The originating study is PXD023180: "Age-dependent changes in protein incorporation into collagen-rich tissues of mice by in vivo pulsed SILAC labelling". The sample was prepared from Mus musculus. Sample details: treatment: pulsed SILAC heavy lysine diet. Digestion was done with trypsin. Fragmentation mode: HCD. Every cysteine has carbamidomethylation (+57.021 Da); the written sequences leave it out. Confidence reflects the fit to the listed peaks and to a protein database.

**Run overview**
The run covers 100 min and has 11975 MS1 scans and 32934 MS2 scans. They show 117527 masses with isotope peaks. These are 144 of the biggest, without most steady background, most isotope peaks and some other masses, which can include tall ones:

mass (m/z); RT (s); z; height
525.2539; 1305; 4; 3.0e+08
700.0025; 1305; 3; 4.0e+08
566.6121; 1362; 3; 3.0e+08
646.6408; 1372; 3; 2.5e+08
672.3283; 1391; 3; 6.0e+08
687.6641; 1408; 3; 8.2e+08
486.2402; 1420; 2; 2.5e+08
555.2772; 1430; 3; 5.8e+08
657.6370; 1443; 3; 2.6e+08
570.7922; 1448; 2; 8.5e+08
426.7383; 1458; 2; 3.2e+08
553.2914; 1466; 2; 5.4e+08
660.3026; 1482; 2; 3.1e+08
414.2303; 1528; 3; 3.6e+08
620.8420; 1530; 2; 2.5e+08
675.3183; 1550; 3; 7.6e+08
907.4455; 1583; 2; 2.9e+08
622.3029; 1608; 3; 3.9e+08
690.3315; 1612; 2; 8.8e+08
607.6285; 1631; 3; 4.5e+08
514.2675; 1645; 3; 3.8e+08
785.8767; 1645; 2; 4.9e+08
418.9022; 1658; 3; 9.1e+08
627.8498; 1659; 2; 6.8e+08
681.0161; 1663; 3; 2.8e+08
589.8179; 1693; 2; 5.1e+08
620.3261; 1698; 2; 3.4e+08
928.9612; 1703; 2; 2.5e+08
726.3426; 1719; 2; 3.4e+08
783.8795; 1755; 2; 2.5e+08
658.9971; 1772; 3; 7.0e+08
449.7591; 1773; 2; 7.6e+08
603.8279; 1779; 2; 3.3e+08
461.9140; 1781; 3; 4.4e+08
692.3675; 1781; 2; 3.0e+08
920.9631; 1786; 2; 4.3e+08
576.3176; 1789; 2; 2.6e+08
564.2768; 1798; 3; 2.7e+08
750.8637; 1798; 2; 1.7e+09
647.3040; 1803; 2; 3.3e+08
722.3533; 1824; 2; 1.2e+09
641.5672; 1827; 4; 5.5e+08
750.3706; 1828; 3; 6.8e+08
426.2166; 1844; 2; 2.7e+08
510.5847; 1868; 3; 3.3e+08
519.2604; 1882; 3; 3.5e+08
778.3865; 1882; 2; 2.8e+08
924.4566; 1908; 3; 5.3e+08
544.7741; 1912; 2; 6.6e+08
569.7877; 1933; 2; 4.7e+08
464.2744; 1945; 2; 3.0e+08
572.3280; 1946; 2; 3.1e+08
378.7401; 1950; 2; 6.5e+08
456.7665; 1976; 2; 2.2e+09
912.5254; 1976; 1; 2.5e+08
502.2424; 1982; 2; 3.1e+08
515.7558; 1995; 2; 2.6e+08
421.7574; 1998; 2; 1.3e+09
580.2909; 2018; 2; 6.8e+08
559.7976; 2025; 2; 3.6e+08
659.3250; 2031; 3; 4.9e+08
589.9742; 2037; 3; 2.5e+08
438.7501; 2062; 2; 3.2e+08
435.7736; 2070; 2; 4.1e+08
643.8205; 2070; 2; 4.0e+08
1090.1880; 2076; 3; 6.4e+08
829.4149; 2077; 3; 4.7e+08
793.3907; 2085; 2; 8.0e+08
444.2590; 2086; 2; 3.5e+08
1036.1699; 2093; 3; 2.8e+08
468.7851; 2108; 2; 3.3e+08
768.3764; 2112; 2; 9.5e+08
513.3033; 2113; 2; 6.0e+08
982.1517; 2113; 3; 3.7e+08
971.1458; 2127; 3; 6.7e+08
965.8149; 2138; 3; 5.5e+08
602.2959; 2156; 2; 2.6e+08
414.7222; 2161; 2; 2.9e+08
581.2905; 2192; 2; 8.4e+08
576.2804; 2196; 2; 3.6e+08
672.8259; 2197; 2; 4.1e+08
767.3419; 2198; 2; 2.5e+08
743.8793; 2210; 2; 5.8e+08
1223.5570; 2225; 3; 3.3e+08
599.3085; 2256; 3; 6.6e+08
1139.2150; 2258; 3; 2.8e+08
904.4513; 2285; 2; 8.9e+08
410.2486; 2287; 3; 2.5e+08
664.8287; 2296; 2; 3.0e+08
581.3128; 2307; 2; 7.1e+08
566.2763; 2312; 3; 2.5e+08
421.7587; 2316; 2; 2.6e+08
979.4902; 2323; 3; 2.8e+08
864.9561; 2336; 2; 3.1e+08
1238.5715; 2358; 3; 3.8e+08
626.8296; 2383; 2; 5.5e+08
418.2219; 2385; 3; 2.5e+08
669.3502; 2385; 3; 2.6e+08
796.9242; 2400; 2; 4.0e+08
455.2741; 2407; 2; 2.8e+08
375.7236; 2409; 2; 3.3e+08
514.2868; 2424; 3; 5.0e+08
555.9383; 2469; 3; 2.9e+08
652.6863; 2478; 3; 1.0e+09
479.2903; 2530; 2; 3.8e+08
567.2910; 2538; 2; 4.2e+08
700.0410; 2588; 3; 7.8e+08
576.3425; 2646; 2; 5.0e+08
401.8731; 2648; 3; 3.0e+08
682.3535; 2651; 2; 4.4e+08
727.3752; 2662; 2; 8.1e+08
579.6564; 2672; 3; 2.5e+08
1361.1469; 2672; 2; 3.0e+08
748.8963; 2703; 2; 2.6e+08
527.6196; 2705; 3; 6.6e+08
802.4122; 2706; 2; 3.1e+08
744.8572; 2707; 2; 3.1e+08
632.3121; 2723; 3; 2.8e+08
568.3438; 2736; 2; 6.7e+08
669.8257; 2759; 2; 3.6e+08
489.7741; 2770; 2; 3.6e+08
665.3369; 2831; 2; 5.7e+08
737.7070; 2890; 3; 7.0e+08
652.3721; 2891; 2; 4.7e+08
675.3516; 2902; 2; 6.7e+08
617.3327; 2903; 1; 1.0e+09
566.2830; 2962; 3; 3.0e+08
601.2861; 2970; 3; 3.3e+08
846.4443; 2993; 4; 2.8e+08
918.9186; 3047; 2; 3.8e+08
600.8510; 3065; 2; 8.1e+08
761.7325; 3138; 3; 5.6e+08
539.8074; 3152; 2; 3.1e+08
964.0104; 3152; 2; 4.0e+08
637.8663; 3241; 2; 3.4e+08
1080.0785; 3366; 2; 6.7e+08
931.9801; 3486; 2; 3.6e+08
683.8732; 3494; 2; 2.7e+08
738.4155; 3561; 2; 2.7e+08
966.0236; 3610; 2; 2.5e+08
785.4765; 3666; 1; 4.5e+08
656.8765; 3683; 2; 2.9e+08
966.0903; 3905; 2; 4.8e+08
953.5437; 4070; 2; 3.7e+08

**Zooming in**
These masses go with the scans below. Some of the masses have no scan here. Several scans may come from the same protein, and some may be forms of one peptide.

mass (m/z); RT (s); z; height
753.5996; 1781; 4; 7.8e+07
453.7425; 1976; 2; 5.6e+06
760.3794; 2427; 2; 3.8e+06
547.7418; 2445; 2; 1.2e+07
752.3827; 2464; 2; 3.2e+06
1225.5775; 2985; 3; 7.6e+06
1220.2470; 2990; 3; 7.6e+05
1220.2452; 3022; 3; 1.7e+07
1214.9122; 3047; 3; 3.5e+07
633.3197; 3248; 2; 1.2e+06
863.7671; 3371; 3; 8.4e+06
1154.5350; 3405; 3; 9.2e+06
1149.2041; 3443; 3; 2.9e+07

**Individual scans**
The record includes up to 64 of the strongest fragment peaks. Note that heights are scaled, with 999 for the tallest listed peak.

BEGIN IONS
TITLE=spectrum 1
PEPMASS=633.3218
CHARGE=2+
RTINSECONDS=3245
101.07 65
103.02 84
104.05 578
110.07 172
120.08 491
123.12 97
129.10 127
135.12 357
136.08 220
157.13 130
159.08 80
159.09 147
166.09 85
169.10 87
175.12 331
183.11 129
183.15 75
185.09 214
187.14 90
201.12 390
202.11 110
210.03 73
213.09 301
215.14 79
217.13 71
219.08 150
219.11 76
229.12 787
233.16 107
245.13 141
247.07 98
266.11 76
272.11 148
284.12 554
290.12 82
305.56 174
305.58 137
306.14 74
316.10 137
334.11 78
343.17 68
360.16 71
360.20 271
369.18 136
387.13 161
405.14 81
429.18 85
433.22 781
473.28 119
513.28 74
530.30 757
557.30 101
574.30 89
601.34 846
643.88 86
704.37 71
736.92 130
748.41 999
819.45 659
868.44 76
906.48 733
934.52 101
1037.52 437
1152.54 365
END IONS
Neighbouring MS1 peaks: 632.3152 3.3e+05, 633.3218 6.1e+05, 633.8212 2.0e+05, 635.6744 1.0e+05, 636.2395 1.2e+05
Best candidate: IDMSAFAGLGQR
Confidence: high
Ions assigned: 175.12 [y1]; 360.20 [y3]; 473.28 [y4]; 530.30 [y5]; 601.34 [y6]; 748.41 [y7]; 819.45 [y8]; 906.48 [y9]; 1037.52 [y10]; 1152.54 [y11]; 229.12 [b2]; 360.16 [b3]; 343.17 [y3-NH3]; 513.28 [y5-NH3]; 429.18 [b4-H2O]; 201.12 [a2]; 159.08 [internal SA]; 219.08 [internal MS]; 219.11 [internal AF]; 247.07 [internal DM]; 272.11 [internal MSA-H2O]; 290.12 [internal MSA]; 306.14 [internal SAF]; 316.10 [internal DMS-H2O]; 334.11 [internal DMS]; 405.14 [internal DMSA]; 101.07 [immonium Q]; 104.05 [immonium M]; 120.08 [immonium F]

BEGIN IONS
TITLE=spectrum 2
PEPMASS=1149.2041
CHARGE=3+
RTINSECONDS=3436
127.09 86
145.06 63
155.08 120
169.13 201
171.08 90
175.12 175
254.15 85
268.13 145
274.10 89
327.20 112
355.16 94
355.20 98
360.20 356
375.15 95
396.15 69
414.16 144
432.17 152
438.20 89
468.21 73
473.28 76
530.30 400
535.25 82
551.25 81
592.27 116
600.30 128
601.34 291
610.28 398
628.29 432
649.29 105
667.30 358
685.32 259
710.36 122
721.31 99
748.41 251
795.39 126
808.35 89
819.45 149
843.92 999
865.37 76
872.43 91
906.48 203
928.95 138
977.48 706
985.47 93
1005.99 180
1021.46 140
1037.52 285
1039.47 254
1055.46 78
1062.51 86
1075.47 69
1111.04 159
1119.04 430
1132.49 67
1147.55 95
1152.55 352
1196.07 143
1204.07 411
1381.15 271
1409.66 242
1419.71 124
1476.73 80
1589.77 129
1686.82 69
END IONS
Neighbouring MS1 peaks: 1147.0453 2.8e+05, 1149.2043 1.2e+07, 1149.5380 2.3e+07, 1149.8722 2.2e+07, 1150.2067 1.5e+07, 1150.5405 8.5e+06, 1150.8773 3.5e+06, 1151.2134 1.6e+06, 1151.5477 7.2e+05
Against scan 1, the neutral mass is about 2179.96 Da heavier. Shared peaks include that scan's y4, y5, y6, y7, y8, y9, y10 and y11.
Best candidate: SGETGPVGPP[+15.9949]GSP[+15.9949]GP[+15.9949]P[+15.9949]GPP[+15.9949]GPP[+15.9949]GPGIDMSAFAGLGQR
Confidence: medium
Ions assigned: 175.12 [y1]; 360.20 [y3]; 473.28 [y4]; 530.30 [y5]; 601.34 [y6]; 748.41 [y7]; 819.45 [y8]; 906.48 [y9]; 1037.52 [y10]; 1152.55 [y11]; 1419.71 [y14]; 710.36 [y14(2+)]; 1476.73 [y15]; 1589.77 [y16]; 795.39 [y16(2+)]; 1686.82 [y17]; 843.92 [y17(2+)]; 872.43 [y18(2+)]; 928.95 [y19(2+)]; 977.48 [y20(2+)]; 1005.99 [y21(2+)]; 1062.51 [y22(2+)]; 1119.04 [y23(2+)]; 1147.55 [y24(2+)]; 1204.07 [y25(2+)]; 1381.15 [y29(2+)]; 1409.66 [y30(2+)]; 145.06 [b2]; 274.10 [b3]; 375.15 [b4]; 432.17 [b5]; 628.29 [b7]; 685.32 [b8]; 1039.47 [b12]; 414.16 [b5-H2O]; 610.28 [b7-H2O]; 667.30 [b8-H2O]; 1021.46 [b12-H2O]; 600.30 [a7]; 127.09 [internal GP-CO]; 155.08 [internal GP]; 171.08 [internal P[+15.9949]G]; 254.15 [internal GPV]; 268.13 [internal GPP[+15.9949]]; 355.16 [internal PP[+15.9949]GS]; 355.20 [internal TGPV]; 438.20 [internal P[+15.9949]GPP[+15.9949]G]; 468.21 [internal PP[+15.9949]GSP[+15.9949]]; 535.25 [internal P[+15.9949]GPP[+15.9949]GP]; 551.25 [internal P[+15.9949]GP[+15.9949]P[+15.9949]GP]

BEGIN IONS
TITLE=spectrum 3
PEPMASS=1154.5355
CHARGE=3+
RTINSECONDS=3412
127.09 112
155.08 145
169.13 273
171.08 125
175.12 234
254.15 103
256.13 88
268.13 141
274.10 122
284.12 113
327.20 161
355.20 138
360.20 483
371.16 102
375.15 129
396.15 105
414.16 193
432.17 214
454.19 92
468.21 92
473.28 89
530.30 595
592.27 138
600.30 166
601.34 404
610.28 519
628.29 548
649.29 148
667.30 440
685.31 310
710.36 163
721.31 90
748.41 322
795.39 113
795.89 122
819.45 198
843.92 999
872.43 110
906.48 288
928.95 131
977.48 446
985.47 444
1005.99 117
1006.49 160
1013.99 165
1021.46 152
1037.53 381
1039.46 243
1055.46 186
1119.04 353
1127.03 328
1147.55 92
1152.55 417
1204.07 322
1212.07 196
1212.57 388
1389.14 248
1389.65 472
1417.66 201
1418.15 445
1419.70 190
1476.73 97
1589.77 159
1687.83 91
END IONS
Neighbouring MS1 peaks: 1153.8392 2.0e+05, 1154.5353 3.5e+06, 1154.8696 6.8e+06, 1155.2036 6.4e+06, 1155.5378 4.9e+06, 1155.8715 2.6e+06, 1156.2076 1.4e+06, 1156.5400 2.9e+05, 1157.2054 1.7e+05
Relative to scan 1, this peptide measures about 2195.96 Da heavier. Shared peaks include that scan's y4, y5, y6, y7, y8, y9, y10 and y11.
Best candidate: SGETGPVGPP[+15.9949]GSP[+15.9949]GP[+15.9949]P[+15.9949]GP[+15.9949]P[+15.9949]GPP[+15.9949]GPGIDMSAFAGLGQR
Confidence: medium
Ions assigned: 175.12 [y1]; 360.20 [y3]; 473.28 [y4]; 530.30 [y5]; 601.34 [y6]; 748.41 [y7]; 819.45 [y8]; 906.48 [y9]; 1037.53 [y10]; 1152.55 [y11]; 1419.70 [y14]; 710.36 [y14(2+)]; 1476.73 [y15]; 1589.77 [y16]; 795.39 [y16(2+)]; 843.92 [y17(2+)]; 872.43 [y18(2+)]; 928.95 [y19(2+)]; 985.47 [y20(2+)]; 1013.99 [y21(2+)]; 1127.03 [y23(2+)]; 1212.07 [y25(2+)]; 1389.14 [y29(2+)]; 1417.66 [y30(2+)]; 274.10 [b3]; 375.15 [b4]; 432.17 [b5]; 628.29 [b7]; 685.31 [b8]; 1039.46 [b12]; 414.16 [b5-H2O]; 610.28 [b7-H2O]; 667.30 [b8-H2O]; 1021.46 [b12-H2O]; 600.30 [a7]; 127.09 [internal GP-CO]; 155.08 [internal GP]; 171.08 [internal P[+15.9949]G]; 254.15 [internal GPV]; 256.13 [internal TGP]; 268.13 [internal GPP[+15.9949]]; 284.12 [internal P[+15.9949]GP[+15.9949]]; 355.20 [internal TGPV]; 371.16 [internal P[+15.9949]GSP[+15.9949]]; 454.19 [internal P[+15.9949]GP[+15.9949]P[+15.9949]G]; 468.21 [internal PP[+15.9949]GSP[+15.9949]]; 795.89 [y16(2+) 13C]; 1212.57 [y25(2+) 13C]; 1389.65 [y29(2+) 13C]; 1418.15 [y30(2+) 13C]

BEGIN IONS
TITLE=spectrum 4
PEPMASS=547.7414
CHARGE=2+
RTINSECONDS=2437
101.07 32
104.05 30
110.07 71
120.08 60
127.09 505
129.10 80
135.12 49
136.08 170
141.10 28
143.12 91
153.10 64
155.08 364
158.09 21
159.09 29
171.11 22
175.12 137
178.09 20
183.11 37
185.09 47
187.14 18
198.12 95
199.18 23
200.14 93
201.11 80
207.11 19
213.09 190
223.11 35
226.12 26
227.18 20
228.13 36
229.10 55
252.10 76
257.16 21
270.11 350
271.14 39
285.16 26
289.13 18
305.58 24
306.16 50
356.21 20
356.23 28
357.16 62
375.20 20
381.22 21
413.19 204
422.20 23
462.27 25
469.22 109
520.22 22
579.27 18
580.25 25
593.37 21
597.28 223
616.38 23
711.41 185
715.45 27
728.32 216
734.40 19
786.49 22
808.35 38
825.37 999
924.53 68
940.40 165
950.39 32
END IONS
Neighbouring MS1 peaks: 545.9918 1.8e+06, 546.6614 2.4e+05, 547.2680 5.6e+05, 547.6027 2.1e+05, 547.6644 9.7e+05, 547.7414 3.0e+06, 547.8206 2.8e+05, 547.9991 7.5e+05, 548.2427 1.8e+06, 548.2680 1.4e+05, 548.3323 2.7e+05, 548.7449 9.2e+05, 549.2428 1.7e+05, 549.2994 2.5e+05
Best candidate: GPDPMQYMR
Confidence: high
Ions assigned: 175.12 [y1]; 306.16 [y2]; 469.22 [y3]; 597.28 [y4]; 728.32 [y5]; 825.37 [y6]; 413.19 [y6(2+)]; 940.40 [y7]; 155.08 [b2]; 270.11 [b3]; 158.09 [y1-NH3]; 289.13 [y2-NH3]; 579.27 [y4-H2O]; 580.25 [y4-NH3]; 808.35 [y6-NH3]; 252.10 [b3-H2O]; 127.09 [a2]; 185.09 [internal PD-CO]; 201.11 [internal PM-CO]; 213.09 [internal PD]; 229.10 [internal PM]; 357.16 [internal PMQ]; 520.22 [internal PMQY]; 101.07 [immonium Q]; 104.05 [immonium M]; 136.08 [immonium Y]

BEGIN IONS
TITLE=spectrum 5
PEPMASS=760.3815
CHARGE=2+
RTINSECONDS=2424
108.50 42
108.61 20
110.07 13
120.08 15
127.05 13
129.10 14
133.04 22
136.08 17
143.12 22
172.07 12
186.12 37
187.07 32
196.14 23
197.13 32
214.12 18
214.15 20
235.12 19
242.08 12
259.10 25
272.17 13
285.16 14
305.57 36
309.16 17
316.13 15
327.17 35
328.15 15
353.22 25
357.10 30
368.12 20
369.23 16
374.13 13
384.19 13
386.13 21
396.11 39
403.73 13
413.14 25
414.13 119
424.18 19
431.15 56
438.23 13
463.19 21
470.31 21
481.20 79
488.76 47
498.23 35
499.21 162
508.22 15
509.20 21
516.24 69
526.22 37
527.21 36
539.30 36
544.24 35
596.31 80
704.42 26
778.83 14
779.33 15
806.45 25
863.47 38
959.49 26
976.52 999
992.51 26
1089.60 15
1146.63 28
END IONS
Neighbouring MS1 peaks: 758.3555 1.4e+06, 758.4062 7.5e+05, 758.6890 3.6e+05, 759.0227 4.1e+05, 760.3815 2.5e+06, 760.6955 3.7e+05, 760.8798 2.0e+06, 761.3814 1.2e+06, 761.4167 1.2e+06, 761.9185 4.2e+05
Best candidate: DGSNGIP[+15.9949]GPIGPP[+15.9949]GPR
Confidence: medium
Ions assigned: 272.17 [y2]; 539.30 [y5]; 596.31 [y6]; 806.45 [y8]; 403.73 [y8(2+)]; 863.47 [y9]; 976.52 [y10]; 488.76 [y10(2+)]; 1089.60 [y11]; 1146.63 [y12]; 374.13 [b4]; 431.15 [b5]; 544.24 [b6]; 959.49 [y10-NH3]; 242.08 [b3-H2O]; 357.10 [b4-NH3]; 413.14 [b5-H2O]; 414.13 [b5-NH3]; 526.22 [b6-H2O]; 527.21 [b6-NH3]; 516.24 [a6]; 172.07 [internal NG]; 259.10 [internal GSN]; 285.16 [internal NGI]; 316.13 [internal GSNG]; 438.23 [internal P[+15.9949]GPIG]

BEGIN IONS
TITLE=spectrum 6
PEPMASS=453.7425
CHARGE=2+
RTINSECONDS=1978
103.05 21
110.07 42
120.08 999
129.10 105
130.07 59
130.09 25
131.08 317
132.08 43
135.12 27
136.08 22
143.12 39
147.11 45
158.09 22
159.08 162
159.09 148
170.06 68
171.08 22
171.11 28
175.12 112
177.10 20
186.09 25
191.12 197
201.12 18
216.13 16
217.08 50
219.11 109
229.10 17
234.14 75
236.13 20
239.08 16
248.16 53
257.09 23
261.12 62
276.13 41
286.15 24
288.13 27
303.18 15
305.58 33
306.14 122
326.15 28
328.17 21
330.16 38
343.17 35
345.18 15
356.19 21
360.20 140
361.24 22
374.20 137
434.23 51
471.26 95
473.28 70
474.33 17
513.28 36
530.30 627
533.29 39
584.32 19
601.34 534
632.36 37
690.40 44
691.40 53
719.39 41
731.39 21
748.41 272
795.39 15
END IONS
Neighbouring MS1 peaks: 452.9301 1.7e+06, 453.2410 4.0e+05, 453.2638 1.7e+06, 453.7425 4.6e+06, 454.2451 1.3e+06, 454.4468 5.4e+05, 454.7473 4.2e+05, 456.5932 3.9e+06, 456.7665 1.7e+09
Compared with scan 1, the neutral mass is about 359.16 Da lighter. Shared peaks include that scan's y1, y3, y4, y5, y6 and y7.
Best candidate: SAFAGLGQR
Confidence: high
Ions assigned: 175.12 [y1]; 303.18 [y2]; 360.20 [y3]; 473.28 [y4]; 530.30 [y5]; 601.34 [y6]; 748.41 [y7]; 159.08 [b2]; 306.14 [b3]; 158.09 [y1-NH3]; 286.15 [y2-NH3]; 343.17 [y3-NH3]; 513.28 [y5-NH3]; 584.32 [y6-NH3]; 731.39 [y7-NH3]; 288.13 [b3-H2O]; 131.08 [a2]; 143.12 [internal GL-CO]; 171.11 [internal GL]; 186.09 [internal GQ]; 191.12 [internal AF-CO]; 219.11 [internal AF]; 276.13 [internal FAG]; 356.19 [internal GLGQ]; 120.08 [immonium F]

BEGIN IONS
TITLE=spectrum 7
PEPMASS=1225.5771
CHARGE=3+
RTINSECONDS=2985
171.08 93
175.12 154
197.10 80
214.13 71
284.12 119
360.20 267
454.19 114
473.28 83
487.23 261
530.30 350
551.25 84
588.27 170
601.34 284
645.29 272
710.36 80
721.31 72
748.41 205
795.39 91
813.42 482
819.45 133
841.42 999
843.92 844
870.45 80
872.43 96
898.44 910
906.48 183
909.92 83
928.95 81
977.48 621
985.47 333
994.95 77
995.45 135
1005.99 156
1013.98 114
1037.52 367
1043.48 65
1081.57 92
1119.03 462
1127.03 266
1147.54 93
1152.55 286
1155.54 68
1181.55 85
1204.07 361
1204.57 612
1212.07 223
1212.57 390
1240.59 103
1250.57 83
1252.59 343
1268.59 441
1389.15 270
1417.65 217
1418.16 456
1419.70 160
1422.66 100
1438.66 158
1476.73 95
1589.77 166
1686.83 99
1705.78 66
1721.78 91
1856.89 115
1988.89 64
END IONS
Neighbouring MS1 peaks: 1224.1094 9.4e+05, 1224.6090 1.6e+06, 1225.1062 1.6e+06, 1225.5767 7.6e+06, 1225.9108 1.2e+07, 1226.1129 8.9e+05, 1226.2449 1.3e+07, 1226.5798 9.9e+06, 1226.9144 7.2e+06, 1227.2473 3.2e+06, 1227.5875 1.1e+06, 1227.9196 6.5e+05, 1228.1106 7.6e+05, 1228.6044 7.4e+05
Relative to scan 1, this peptide measures about 2409.08 Da heavier. Shared peaks include scan 1's y4, y5, y6, y7, y8, y9, y10 and y11.
Best candidate: GRSGETGPVGP[+15.9949]P[+15.9949]GSP[+15.9949]GP[+15.9949]P[+15.9949]GPP[+15.9949]GPP[+15.9949]GPGIDMSAFAGLGQR
Confidence: medium
Ions assigned: 175.12 [y1]; 360.20 [y3]; 473.28 [y4]; 530.30 [y5]; 601.34 [y6]; 748.41 [y7]; 819.45 [y8]; 906.48 [y9]; 1037.52 [y10]; 1152.55 [y11]; 1419.70 [y14]; 710.36 [y14(2+)]; 1476.73 [y15]; 1589.77 [y16]; 795.39 [y16(2+)]; 1686.83 [y17]; 843.92 [y17(2+)]; 872.43 [y18(2+)]; 1856.89 [y19]; 928.95 [y19(2+)]; 977.48 [y20(2+)]; 1005.99 [y21(2+)]; 1119.03 [y23(2+)]; 1147.54 [y24(2+)]; 1204.07 [y25(2+)]; 1389.15 [y29(2+)]; 1417.65 [y30(2+)]; 214.13 [b2]; 487.23 [b5]; 588.27 [b6]; 645.29 [b7]; 841.42 [b9]; 898.44 [b10]; 1181.55 [b13]; 1268.59 [b14]; 1438.66 [b16]; 1721.78 [b19]; 909.92 [b20(2+)]; 1988.89 [b22]; 994.95 [b22(2+)]; 1043.48 [b23(2+)]; 197.10 [b2-NH3]; 1250.57 [b14-H2O]; 813.42 [a9]; 870.45 [a10]; 1240.59 [a14]; 171.08 [internal GP[+15.9949]]; 284.12 [internal GP[+15.9949]P[+15.9949]]; 454.19 [internal P[+15.9949]GP[+15.9949]P[+15.9949]G]; 551.25 [internal P[+15.9949]GP[+15.9949]P[+15.9949]GP]; 995.45 [b22(2+) 13C]; 1204.57 [y25(2+) 13C]; 1418.16 [y30(2+) 13C]

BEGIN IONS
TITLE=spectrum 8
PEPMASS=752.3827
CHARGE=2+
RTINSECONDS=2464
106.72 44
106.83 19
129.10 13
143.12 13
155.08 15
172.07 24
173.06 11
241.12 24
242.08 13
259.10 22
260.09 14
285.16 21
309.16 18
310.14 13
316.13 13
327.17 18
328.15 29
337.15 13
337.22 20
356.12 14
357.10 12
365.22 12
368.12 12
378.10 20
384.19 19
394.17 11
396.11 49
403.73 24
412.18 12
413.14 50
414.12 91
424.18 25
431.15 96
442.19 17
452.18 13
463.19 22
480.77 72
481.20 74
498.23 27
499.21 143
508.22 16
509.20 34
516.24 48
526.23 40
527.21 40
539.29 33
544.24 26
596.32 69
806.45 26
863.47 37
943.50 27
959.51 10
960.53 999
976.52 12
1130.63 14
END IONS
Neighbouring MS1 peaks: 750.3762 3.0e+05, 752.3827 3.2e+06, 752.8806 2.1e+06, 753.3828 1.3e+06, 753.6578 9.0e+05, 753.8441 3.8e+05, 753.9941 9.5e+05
Best candidate: DGSNGIPGPIGPP[+15.9949]GPR
Confidence: medium
Ions assigned: 539.29 [y5]; 596.32 [y6]; 806.45 [y8]; 403.73 [y8(2+)]; 863.47 [y9]; 960.53 [y10]; 480.77 [y10(2+)]; 1130.63 [y12]; 173.06 [b2]; 260.09 [b3]; 431.15 [b5]; 544.24 [b6]; 943.50 [y10-NH3]; 242.08 [b3-H2O]; 356.12 [b4-H2O]; 357.10 [b4-NH3]; 413.14 [b5-H2O]; 414.12 [b5-NH3]; 526.23 [b6-H2O]; 527.21 [b6-NH3]; 516.24 [a6]; 155.08 [internal PG]; 172.07 [internal NG]; 259.10 [internal GSN]; 285.16 [internal NGI]; 316.13 [internal GSNG]; 365.22 [internal IPGP]

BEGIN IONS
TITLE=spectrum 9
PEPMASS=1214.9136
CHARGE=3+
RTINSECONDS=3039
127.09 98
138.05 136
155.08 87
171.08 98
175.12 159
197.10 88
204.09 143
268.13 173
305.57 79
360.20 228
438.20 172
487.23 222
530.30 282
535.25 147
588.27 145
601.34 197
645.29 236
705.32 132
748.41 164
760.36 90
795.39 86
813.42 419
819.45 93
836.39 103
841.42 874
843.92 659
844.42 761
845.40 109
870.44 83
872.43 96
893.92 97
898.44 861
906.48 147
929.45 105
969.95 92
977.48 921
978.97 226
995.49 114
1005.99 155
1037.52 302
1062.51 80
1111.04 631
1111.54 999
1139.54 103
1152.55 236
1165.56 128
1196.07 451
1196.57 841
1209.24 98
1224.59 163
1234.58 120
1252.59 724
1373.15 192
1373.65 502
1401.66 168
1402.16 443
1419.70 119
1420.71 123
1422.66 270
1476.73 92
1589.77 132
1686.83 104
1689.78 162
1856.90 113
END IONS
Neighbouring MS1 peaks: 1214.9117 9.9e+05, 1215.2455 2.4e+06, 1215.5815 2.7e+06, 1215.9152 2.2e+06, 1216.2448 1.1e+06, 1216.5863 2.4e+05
Relative to scan 1, this peptide measures about 2377.09 Da heavier. Recurring here: that scan's y3, y5, y6, y7, y8, y9, y10 and y11.
Best candidate: GRSGETGPVGPP[+15.9949]GSP[+15.9949]GPP[+15.9949]GPP[+15.9949]GPP[+15.9949]GPGIDMSAFAGLGQR
Confidence: medium
Ions assigned: 175.12 [y1]; 360.20 [y3]; 530.30 [y5]; 601.34 [y6]; 748.41 [y7]; 819.45 [y8]; 906.48 [y9]; 1037.52 [y10]; 1152.55 [y11]; 1419.70 [y14]; 1476.73 [y15]; 1589.77 [y16]; 795.39 [y16(2+)]; 1686.83 [y17]; 843.92 [y17(2+)]; 872.43 [y18(2+)]; 1856.90 [y19]; 977.48 [y20(2+)]; 1005.99 [y21(2+)]; 1062.51 [y22(2+)]; 1111.04 [y23(2+)]; 1139.54 [y24(2+)]; 1196.07 [y25(2+)]; 1373.15 [y29(2+)]; 1401.66 [y30(2+)]; 487.23 [b5]; 588.27 [b6]; 645.29 [b7]; 841.42 [b9]; 898.44 [b10]; 995.49 [b11]; 1165.56 [b13]; 1252.59 [b14]; 1422.66 [b16]; 760.36 [b17(2+)]; 1689.78 [b19]; 845.40 [b19(2+)]; 893.92 [b20(2+)]; 197.10 [b2-NH3]; 1234.58 [b14-H2O]; 836.39 [b19-H2O(2+)]; 969.95 [b22-H2O(2+)]; 813.42 [a9]; 870.44 [a10]; 1224.59 [a14]; 1209.24 [parent-NH3(3+)]; 127.09 [internal GP-CO]; 155.08 [internal GP]; 171.08 [internal P[+15.9949]G]; 268.13 [internal GPP[+15.9949]]; 438.20 [internal P[+15.9949]GPP[+15.9949]G]; 535.25 [internal P[+15.9949]GPP[+15.9949]GP]; 844.42 [y17(2+) 13C]; 1111.54 [y23(2+) 13C]; 1196.57 [y25(2+) 13C]; 1373.65 [y29(2+) 13C]; 1402.16 [y30(2+) 13C]; 1420.71 [y14 13C]

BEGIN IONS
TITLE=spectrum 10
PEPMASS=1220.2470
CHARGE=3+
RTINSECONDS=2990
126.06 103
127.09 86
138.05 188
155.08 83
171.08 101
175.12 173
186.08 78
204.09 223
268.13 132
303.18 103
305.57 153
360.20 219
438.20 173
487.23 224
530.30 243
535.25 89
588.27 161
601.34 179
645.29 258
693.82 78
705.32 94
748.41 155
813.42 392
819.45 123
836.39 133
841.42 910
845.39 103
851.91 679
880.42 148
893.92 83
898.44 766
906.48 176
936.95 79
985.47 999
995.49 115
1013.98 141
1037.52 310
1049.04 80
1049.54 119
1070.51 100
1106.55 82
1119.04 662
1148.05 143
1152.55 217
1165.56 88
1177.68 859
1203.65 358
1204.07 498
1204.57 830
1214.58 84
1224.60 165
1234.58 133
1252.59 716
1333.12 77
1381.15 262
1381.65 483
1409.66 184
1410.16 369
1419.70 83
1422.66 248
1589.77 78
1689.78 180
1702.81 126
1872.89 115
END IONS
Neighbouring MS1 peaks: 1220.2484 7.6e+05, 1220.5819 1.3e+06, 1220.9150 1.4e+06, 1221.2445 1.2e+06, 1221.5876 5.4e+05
Relative to scan 1, the neutral mass is about 2393.09 Da heavier. Shared peaks include scan 1's y3, y5, y6, y7, y8, y9, y10 and y11.
Best candidate: GRSGETGPVGPP[+15.9949]GSP[+15.9949]GPP[+15.9949]GPP[+15.9949]GP[+15.9949]P[+15.9949]GPGIDMSAFAGLGQR
Confidence: low
Could also be: GRSGETGPVGPP[+15.9949]GSP[+15.9949]GPP[+15.9949]GPP[+15.9949]GPP[+15.9949]GP[+15.9949]GIDMSAFAGLGQR [very low]; GRSGETGPVGPP[+15.9949]GSP[+15.9949]GPP[+15.9949]GPP[+15.9949]GP[+15.9949]PGP[+15.9949]GIDMSAFAGLGQR [very low]
The site of the modification is ambiguous.
Ions assigned (best match): 175.12 [y1]; 303.18 [y2]; 360.20 [y3]; 530.30 [y5]; 601.34 [y6]; 748.41 [y7]; 819.45 [y8]; 906.48 [y9]; 1037.52 [y10]; 1152.55 [y11]; 1419.70 [y14]; 1589.77 [y16]; 1702.81 [y17]; 851.91 [y17(2+)]; 880.42 [y18(2+)]; 1872.89 [y19]; 936.95 [y19(2+)]; 985.47 [y20(2+)]; 1013.98 [y21(2+)]; 1070.51 [y22(2+)]; 1119.04 [y23(2+)]; 1204.07 [y25(2+)]; 1381.15 [y29(2+)]; 1409.66 [y30(2+)]; 487.23 [b5]; 588.27 [b6]; 645.29 [b7]; 841.42 [b9]; 898.44 [b10]; 995.49 [b11]; 1165.56 [b13]; 1252.59 [b14]; 1422.66 [b16]; 1689.78 [b19]; 845.39 [b19(2+)]; 893.92 [b20(2+)]; 1234.58 [b14-H2O]; 836.39 [b19-H2O(2+)]; 813.42 [a9]; 1224.60 [a14]; 1214.58 [parent-NH3(3+)]; 127.09 [internal GP-CO]; 155.08 [internal GP]; 171.08 [internal P[+15.9949]G]; 268.13 [internal GPP[+15.9949]]; 438.20 [internal P[+15.9949]GPP[+15.9949]G]; 535.25 [internal P[+15.9949]GPP[+15.9949]GP]; 1204.57 [y25(2+) 13C]; 1381.65 [y29(2+) 13C]; 1410.16 [y30(2+) 13C]

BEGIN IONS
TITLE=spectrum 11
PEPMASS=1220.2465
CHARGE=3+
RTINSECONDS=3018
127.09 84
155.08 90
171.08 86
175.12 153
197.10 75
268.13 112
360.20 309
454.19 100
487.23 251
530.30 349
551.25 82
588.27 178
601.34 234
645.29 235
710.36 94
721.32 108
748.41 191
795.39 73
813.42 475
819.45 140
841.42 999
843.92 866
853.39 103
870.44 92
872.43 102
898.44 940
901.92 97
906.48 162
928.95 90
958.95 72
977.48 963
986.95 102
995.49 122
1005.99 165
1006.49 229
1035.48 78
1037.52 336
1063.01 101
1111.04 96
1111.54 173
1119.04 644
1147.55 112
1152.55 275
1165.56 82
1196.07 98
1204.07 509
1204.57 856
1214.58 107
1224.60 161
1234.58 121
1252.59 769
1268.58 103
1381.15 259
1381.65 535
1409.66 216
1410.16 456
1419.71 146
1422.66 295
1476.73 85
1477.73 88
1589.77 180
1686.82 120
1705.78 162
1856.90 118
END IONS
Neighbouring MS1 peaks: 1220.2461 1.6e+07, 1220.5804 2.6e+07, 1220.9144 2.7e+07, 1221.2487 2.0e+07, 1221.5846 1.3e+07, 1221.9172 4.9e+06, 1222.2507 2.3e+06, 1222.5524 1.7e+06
Against scan 1, this peptide measures about 2393.09 Da heavier. Recurring here: scan 1's y3, y5, y6, y7, y8, y9, y10 and y11.
Best candidate: GRSGETGPVGPP[+15.9949]GSP[+15.9949]GP[+15.9949]P[+15.9949]GPP[+15.9949]GPP[+15.9949]GPGIDMSAFAGLGQR
Confidence: medium
Ions assigned: 175.12 [y1]; 360.20 [y3]; 530.30 [y5]; 601.34 [y6]; 748.41 [y7]; 819.45 [y8]; 906.48 [y9]; 1037.52 [y10]; 1152.55 [y11]; 1419.71 [y14]; 710.36 [y14(2+)]; 1476.73 [y15]; 1589.77 [y16]; 795.39 [y16(2+)]; 1686.82 [y17]; 843.92 [y17(2+)]; 872.43 [y18(2+)]; 1856.90 [y19]; 928.95 [y19(2+)]; 977.48 [y20(2+)]; 1005.99 [y21(2+)]; 1119.04 [y23(2+)]; 1147.55 [y24(2+)]; 1204.07 [y25(2+)]; 1381.15 [y29(2+)]; 1409.66 [y30(2+)]; 487.23 [b5]; 588.27 [b6]; 645.29 [b7]; 841.42 [b9]; 898.44 [b10]; 995.49 [b11]; 1165.56 [b13]; 1252.59 [b14]; 1422.66 [b16]; 1705.78 [b19]; 853.39 [b19(2+)]; 901.92 [b20(2+)]; 986.95 [b22(2+)]; 1035.48 [b23(2+)]; 197.10 [b2-NH3]; 1234.58 [b14-H2O]; 813.42 [a9]; 870.44 [a10]; 1224.60 [a14]; 1214.58 [parent-NH3(3+)]; 127.09 [internal GP-CO]; 155.08 [internal GP]; 171.08 [internal P[+15.9949]G]; 268.13 [internal GPP[+15.9949]]; 454.19 [internal P[+15.9949]GP[+15.9949]P[+15.9949]G]; 551.25 [internal P[+15.9949]GP[+15.9949]P[+15.9949]GP]; 1006.49 [y21(2+) 13C]; 1204.57 [y25(2+) 13C]; 1381.65 [y29(2+) 13C]; 1410.16 [y30(2+) 13C]; 1477.73 [y15 13C]

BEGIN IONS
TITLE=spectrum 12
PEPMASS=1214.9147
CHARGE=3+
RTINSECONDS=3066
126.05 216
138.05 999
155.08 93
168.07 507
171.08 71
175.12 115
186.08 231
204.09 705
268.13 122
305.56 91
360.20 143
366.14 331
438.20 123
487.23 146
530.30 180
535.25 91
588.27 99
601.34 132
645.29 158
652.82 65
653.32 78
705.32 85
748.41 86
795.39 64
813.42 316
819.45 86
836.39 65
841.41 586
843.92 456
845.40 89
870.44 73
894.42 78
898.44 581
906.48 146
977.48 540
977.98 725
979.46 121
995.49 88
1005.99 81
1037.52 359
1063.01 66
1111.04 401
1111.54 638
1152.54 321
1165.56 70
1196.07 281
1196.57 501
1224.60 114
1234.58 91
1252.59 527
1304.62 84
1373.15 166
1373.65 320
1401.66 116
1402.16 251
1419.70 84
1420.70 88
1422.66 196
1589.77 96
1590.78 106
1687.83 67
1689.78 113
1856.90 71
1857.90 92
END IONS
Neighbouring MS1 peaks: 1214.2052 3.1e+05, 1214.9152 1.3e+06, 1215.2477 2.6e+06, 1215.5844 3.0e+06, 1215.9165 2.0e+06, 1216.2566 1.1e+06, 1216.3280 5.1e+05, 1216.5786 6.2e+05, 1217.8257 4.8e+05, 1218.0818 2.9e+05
Against scan 1, this peptide measures about 2377.09 Da heavier. Shared peaks include that scan's y3, y5, y6, y7, y8, y9, y10 and y11.
Best candidate: GRSGETGPVGPP[+15.9949]GSP[+15.9949]GPP[+15.9949]GPP[+15.9949]GPP[+15.9949]GPGIDMSAFAGLGQR
Confidence: low
Could also be: GRSGETGPVGPP[+15.9949]GSP[+15.9949]GPP[+15.9949]GPP[+15.9949]GPPGP[+15.9949]GIDMSAFAGLGQR [very low]
The site of the modification is ambiguous.
Ions assigned (best match): 175.12 [y1]; 360.20 [y3]; 530.30 [y5]; 601.34 [y6]; 748.41 [y7]; 819.45 [y8]; 906.48 [y9]; 1037.52 [y10]; 1152.54 [y11]; 1419.70 [y14]; 1589.77 [y16]; 795.39 [y16(2+)]; 843.92 [y17(2+)]; 1856.90 [y19]; 977.48 [y20(2+)]; 1005.99 [y21(2+)]; 1111.04 [y23(2+)]; 1196.07 [y25(2+)]; 1373.15 [y29(2+)]; 1401.66 [y30(2+)]; 487.23 [b5]; 588.27 [b6]; 645.29 [b7]; 841.41 [b9]; 898.44 [b10]; 995.49 [b11]; 1165.56 [b13]; 1252.59 [b14]; 1422.66 [b16]; 1689.78 [b19]; 653.32 [y13-NH3(2+)]; 1234.58 [b14-H2O]; 836.39 [b19-H2O(2+)]; 813.42 [a9]; 870.44 [a10]; 1224.60 [a14]; 155.08 [internal GP]; 171.08 [internal P[+15.9949]G]; 268.13 [internal GPP[+15.9949]]; 438.20 [internal P[+15.9949]GPP[+15.9949]G]; 535.25 [internal P[+15.9949]GPP[+15.9949]GP]; 977.98 [y20(2+) 13C]; 1111.54 [y23(2+) 13C]; 1196.57 [y25(2+) 13C]; 1373.65 [y29(2+) 13C]; 1402.16 [y30(2+) 13C]; 1420.70 [y14 13C]; 1590.78 [y16 13C]; 1857.90 [y19 13C]

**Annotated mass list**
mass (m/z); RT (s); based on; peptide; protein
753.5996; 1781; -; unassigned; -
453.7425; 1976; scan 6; SAFAGLGQR; Col2a1
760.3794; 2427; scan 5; DGSNGIP[+15.9949]GPIGPP[+15.9949]GPR (uncertain); Col2a1, if the peptide is right
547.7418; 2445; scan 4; GPDPMQYMR; Col2a1
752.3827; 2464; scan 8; DGSNGIPGPIGPP[+15.9949]GPR (uncertain); Col2a1, if the peptide is right
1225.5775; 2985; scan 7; GRSGETGPVGP[+15.9949]P[+15.9949]GSP[+15.9949]GP[+15.9949]P[+15.9949]GPP[+15.9949]GPP[+15.9949]GPGIDMSAFAGLGQR (uncertain); Col2a1, if the peptide is right
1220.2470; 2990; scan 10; GRSGETGPVGPP[+15.9949]GSP[+15.9949]GPP[+15.9949]GPP[+15.9949]GP[+15.9949]P[+15.9949]GPGIDMSAFAGLGQR (uncertain); Col2a1, if the peptide is right
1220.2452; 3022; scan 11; GRSGETGPVGPP[+15.9949]GSP[+15.9949]GP[+15.9949]P[+15.9949]GPP[+15.9949]GPP[+15.9949]GPGIDMSAFAGLGQR (uncertain); Col2a1, if the peptide is right
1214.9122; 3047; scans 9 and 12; GRSGETGPVGPP[+15.9949]GSP[+15.9949]GPP[+15.9949]GPP[+15.9949]GPP[+15.9949]GPGIDMSAFAGLGQR (uncertain); Col2a1, if the peptide is right
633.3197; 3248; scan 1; IDMSAFAGLGQR; Col2a1
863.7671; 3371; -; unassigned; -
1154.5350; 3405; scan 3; SGETGPVGPP[+15.9949]GSP[+15.9949]GP[+15.9949]P[+15.9949]GP[+15.9949]P[+15.9949]GPP[+15.9949]GPGIDMSAFAGLGQR (uncertain); Col2a1, if the peptide is right
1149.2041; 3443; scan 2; SGETGPVGPP[+15.9949]GSP[+15.9949]GP[+15.9949]P[+15.9949]GPP[+15.9949]GPP[+15.9949]GPGIDMSAFAGLGQR (uncertain); Col2a1, if the peptide is right

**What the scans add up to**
- Scans 1, 4 and 6: 3 peptides of Collagen alpha-1(II) chain (Col2a1, P28481). These scans cover residues 1218-1229 and 1232-1240 of its 1487 residues. Scans 2, 3, 5, 7, 8, 9, 10, 11 and 12 may belong here too.